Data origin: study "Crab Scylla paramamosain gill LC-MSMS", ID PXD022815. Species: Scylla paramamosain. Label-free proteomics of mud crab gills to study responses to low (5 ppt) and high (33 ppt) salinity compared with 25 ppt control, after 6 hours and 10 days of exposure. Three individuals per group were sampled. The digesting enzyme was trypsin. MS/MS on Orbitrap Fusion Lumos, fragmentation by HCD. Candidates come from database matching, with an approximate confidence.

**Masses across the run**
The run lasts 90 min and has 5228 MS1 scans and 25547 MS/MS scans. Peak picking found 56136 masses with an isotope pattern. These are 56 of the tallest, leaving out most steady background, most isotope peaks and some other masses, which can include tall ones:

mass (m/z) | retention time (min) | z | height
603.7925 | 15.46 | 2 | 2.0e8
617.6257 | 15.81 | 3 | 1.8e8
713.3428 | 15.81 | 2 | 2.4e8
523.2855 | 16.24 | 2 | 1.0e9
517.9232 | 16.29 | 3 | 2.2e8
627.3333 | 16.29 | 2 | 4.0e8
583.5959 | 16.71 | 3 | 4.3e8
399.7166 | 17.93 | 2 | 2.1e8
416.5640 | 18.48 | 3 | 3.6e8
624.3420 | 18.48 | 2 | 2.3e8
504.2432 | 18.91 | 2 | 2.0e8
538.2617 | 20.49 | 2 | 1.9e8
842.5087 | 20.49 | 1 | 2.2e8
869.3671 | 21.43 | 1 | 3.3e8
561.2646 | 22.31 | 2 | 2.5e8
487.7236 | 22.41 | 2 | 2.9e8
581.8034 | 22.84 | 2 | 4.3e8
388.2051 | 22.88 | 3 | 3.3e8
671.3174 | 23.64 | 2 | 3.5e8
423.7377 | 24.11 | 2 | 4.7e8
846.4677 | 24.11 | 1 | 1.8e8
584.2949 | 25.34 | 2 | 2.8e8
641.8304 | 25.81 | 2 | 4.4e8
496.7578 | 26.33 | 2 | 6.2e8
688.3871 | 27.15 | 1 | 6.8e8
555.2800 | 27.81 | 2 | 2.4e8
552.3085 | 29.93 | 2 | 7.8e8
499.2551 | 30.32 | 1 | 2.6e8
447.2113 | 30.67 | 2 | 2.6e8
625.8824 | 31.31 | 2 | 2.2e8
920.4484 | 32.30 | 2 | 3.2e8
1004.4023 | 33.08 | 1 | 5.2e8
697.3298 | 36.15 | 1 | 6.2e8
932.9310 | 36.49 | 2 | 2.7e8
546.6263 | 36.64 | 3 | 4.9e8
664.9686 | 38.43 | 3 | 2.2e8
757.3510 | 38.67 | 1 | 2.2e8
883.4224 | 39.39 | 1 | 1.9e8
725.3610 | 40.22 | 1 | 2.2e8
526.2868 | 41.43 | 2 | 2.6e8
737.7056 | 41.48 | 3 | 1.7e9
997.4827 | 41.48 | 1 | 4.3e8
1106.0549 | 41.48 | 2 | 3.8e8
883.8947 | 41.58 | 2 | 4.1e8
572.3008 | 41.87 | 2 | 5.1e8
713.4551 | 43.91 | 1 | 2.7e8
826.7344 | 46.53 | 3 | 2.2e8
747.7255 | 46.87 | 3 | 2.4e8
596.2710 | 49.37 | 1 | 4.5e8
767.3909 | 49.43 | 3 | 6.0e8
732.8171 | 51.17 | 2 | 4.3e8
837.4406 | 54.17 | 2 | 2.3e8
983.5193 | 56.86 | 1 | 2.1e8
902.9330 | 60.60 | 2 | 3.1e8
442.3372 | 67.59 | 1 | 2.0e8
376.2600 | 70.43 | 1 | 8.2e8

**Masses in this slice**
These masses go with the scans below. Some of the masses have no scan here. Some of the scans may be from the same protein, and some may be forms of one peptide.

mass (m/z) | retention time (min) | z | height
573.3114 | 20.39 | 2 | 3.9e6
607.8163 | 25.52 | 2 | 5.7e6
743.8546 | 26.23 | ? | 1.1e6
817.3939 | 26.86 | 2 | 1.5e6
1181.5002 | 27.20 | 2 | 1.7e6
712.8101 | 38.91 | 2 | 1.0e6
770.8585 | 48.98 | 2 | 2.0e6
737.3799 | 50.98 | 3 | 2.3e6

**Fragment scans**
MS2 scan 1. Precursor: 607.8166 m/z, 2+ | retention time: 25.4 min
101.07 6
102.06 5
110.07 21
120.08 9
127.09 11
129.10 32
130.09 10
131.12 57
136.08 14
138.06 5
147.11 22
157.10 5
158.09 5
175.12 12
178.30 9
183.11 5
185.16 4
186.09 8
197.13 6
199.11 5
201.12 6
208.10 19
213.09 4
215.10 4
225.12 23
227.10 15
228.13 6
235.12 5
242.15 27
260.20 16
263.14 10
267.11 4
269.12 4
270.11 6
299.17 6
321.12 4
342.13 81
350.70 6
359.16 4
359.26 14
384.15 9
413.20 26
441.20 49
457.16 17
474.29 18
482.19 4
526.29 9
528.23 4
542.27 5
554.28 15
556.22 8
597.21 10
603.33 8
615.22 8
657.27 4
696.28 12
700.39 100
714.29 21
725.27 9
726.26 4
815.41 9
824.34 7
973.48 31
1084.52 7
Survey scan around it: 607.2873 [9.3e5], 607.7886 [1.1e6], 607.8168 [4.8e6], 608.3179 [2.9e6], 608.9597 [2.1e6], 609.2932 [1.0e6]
Possible sequences:
* LQGTDPEDVIK, 99%
Fragment ions: 147.11 -> y1, 260.20 -> y2, 359.26 -> y3, 474.29 -> y4, 603.33 -> y5, 700.39 -> y6, 350.70 -> y6^2, 815.41 -> y7, 973.48 -> y9, 242.15 -> b2, 299.17 -> b3, 129.10 -> y1-H2O, 130.09 -> y1-NH3, 1084.52 -> y10-NH3, 542.27 -> y10-H2O^2, 225.12 -> b2-NH3, 342.13 -> internal-DPE, 441.20 -> internal-PEDV, 457.16 -> internal-DPED, 554.28 -> internal-PEDVI, 101.07 -> Q immonium, 102.06 -> E immonium

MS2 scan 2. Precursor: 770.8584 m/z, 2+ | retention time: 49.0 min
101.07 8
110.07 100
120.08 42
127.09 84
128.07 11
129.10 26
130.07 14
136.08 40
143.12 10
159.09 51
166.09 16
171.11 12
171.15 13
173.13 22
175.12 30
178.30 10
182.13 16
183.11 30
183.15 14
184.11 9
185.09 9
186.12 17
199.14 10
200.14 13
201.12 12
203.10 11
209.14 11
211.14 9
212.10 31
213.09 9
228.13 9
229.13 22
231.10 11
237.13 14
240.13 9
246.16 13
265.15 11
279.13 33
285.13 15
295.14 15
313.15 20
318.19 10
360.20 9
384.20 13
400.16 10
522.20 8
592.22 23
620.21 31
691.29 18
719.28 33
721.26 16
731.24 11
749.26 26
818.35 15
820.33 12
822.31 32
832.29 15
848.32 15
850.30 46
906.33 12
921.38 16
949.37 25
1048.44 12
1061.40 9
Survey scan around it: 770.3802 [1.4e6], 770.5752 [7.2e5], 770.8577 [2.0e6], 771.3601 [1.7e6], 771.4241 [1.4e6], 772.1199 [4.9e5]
Possible sequences: unassigned

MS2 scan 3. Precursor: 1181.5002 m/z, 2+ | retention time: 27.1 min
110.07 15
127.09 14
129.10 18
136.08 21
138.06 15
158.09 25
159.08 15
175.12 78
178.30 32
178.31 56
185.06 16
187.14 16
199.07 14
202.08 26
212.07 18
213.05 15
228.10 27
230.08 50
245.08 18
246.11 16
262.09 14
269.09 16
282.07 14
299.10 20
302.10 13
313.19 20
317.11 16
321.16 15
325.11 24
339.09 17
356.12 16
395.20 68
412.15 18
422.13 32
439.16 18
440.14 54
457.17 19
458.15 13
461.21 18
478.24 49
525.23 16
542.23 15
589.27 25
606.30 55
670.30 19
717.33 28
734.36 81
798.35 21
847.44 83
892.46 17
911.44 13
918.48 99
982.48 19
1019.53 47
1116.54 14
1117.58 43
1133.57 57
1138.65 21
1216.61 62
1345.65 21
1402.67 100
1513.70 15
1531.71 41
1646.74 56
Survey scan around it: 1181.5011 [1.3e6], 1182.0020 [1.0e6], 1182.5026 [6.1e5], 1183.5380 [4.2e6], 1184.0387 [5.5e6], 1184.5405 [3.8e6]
Possible sequences:
* DNSGTIDEGEM(ox)NTALQQM(ox)GYR, 90%
Fragment ions: 175.12 -> y1, 395.20 -> y3, 542.23 -> y4, 670.30 -> y5, 798.35 -> y6, 911.44 -> y7, 982.48 -> y8, 230.08 -> b2, 317.11 -> b3, 158.09 -> y1-NH3, 321.16 -> y2-NH3, 478.24 -> y4-CH4SO, 606.30 -> y5-CH4SO, 734.36 -> y6-CH4SO, 847.44 -> y7-CH4SO, 918.48 -> y8-CH4SO, 1019.53 -> y9-CH4SO, 1133.57 -> y10-CH4SO, 212.07 -> b2-H2O, 213.05 -> b2-NH3, 299.10 -> b3-H2O, 356.12 -> b4-H2O, 457.17 -> b5-H2O, 458.15 -> b5-NH3, 202.08 -> a2, 228.10 -> internal-SGT-H2O, 246.11 -> internal-SGT, 302.10 -> internal-DEG, 313.19 -> internal-ALQ, 136.08 -> Y immonium

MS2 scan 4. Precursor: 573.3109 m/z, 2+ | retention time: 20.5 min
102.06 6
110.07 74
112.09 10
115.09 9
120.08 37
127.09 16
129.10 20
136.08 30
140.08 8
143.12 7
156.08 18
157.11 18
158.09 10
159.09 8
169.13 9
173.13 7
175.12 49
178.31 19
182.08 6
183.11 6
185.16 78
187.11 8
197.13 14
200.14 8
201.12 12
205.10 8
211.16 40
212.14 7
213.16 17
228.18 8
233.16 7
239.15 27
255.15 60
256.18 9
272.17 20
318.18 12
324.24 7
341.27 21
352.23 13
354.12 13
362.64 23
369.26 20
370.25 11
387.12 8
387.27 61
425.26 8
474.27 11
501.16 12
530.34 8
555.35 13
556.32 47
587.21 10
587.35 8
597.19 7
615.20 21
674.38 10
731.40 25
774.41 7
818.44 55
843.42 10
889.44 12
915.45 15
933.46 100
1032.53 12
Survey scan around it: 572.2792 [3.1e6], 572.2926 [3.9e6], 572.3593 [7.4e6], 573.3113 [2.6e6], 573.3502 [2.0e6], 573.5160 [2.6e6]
Possible sequences:
* LVDSGSLTTPR, 99%
Fragment ions: 175.12 -> y1, 272.17 -> y2, 474.27 -> y4, 587.35 -> y5, 674.38 -> y6, 731.40 -> y7, 818.44 -> y8, 933.46 -> y9, 1032.53 -> y10, 213.16 -> b2, 157.11 -> y1-H2O, 158.09 -> y1-NH3, 255.15 -> y2-NH3, 915.45 -> y9-H2O, 185.16 -> a2, 112.09 -> R-NH3 immonium

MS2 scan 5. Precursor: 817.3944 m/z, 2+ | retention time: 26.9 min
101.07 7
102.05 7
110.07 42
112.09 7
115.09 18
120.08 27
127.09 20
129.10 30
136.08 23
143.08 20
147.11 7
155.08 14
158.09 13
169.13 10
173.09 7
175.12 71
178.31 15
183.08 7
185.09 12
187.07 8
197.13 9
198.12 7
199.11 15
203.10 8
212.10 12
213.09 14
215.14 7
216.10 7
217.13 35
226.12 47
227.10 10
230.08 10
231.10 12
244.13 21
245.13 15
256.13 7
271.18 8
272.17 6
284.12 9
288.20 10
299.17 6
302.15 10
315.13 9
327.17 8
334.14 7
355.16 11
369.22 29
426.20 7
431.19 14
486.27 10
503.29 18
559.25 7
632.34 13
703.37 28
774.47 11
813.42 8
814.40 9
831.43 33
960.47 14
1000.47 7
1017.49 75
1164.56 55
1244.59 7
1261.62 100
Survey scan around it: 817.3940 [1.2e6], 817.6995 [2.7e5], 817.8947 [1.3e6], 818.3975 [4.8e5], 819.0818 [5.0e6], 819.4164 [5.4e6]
Possible sequences:
* AATEPFGEQAENTIR, 99%
Fragment ions: 175.12 -> y1, 288.20 -> y2, 503.29 -> y4, 632.34 -> y5, 703.37 -> y6, 831.43 -> y7, 960.47 -> y8, 1017.49 -> y9, 1164.56 -> y10, 1261.62 -> y11, 143.08 -> b2, 244.13 -> b3, 158.09 -> y1-NH3, 271.18 -> y2-NH3, 486.27 -> y4-NH3, 813.42 -> y7-H2O, 814.40 -> y7-NH3, 1000.47 -> y9-NH3, 1244.59 -> y11-NH3, 226.12 -> b3-H2O, 355.16 -> b4-H2O, 115.09 -> a2, 155.08 -> internal-AT-H2O, 173.09 -> internal-AT, 187.07 -> internal-GE, 197.13 -> internal-TI-H2O, 199.11 -> internal-EP-CO, 203.10 -> internal-TE-CO, 213.09 -> internal-TE-H2O, 215.14 -> internal-TI, 216.10 -> internal-NT, 217.13 -> internal-PF-CO, 227.10 -> internal-EP, 231.10 -> internal-TE, 245.13 -> internal-PF, 302.15 -> internal-PFG, 315.13 -> internal-GEQ, 334.14 -> internal-FGE, 431.19 -> internal-EPFG, 559.25 -> internal-PFGEQ, 101.07 -> Q immonium, 102.05 -> E immonium, 112.09 -> R-NH3 immonium, 120.08 -> F immonium

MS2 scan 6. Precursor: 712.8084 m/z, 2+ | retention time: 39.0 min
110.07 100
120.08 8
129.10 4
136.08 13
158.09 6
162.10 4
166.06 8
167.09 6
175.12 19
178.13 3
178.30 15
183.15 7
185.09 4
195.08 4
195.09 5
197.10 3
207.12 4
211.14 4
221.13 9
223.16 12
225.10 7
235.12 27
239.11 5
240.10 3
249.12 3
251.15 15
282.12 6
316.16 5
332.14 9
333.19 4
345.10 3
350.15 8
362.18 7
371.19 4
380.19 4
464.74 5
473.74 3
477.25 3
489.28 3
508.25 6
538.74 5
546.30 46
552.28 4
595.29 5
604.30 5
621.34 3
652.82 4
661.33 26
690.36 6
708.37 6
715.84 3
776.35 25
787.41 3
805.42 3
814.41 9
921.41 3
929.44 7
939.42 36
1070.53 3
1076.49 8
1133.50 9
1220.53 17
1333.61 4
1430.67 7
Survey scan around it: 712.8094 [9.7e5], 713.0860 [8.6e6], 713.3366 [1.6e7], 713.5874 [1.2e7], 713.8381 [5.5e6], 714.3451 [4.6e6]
Possible sequences:
* NSM(ox)FDYVEFTR, 90%
Fragment ions: 175.12 -> y1, 552.28 -> y4, 814.41 -> y6, 929.44 -> y7, 158.09 -> y1-NH3, 120.08 -> F immonium, 136.08 -> Y immonium
Another precursor seems to contribute: DPHLEQLSHTFNPLSGHYDDGGVSAR, 4+, precursor 713.09. Ions: 333.19 -> y3, 350.15 -> b3, 489.28 -> y5, 546.30 -> y6, 661.33 -> y7, 776.35 -> y8, 939.42 -> y9, 1133.50 -> y11, 1220.53 -> y12, 1333.61 -> y13, 1430.67 -> y14

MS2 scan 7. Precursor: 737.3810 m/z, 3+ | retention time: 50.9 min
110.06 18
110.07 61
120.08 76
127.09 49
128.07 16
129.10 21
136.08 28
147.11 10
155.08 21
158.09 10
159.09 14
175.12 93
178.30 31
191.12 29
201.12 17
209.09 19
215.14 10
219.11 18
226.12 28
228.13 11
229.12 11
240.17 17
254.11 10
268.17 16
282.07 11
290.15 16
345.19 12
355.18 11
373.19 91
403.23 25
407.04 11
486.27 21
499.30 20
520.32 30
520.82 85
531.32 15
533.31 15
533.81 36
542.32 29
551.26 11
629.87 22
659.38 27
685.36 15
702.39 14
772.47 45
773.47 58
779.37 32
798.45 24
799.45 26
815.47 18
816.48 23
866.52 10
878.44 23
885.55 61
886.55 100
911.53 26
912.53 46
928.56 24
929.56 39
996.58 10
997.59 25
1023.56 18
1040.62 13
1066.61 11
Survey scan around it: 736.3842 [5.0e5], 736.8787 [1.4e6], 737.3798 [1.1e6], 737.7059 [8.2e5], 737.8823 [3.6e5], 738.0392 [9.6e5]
Possible sequences: unassigned

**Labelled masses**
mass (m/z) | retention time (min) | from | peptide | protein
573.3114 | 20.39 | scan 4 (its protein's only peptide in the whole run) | LVDSGSLTTPR | Uncharacterized protein (A0AAW0V0F3) (rests on one peptide)
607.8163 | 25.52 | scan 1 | LQGTDPEDVIK | EF-hand domain-containing protein (A0AAW0SQP1)
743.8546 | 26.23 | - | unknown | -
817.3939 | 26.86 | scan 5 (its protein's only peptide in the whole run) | AATEPFGEQAENTIR | carbonyl reductase (NADPH) (A0AAW0TEV2) (rests on one peptide)
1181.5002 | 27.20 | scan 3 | DNSGTIDEGEM(ox)NTALQQM(ox)GYR | EF-hand domain-containing protein (A0AAW0TUB6)
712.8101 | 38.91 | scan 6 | NSM(ox)FDYVEFTR | EF-hand domain-containing protein (A0AAW0SQP1)
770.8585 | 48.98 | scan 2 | unknown | -
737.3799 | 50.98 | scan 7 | unknown | -

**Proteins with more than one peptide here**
- Scans 1 and 6: 2 peptides of EF-hand domain-containing protein (O3P69_013998, A0AAW0SQP1). These scans cover residues 94-104 and 150-160 of its 172 residues.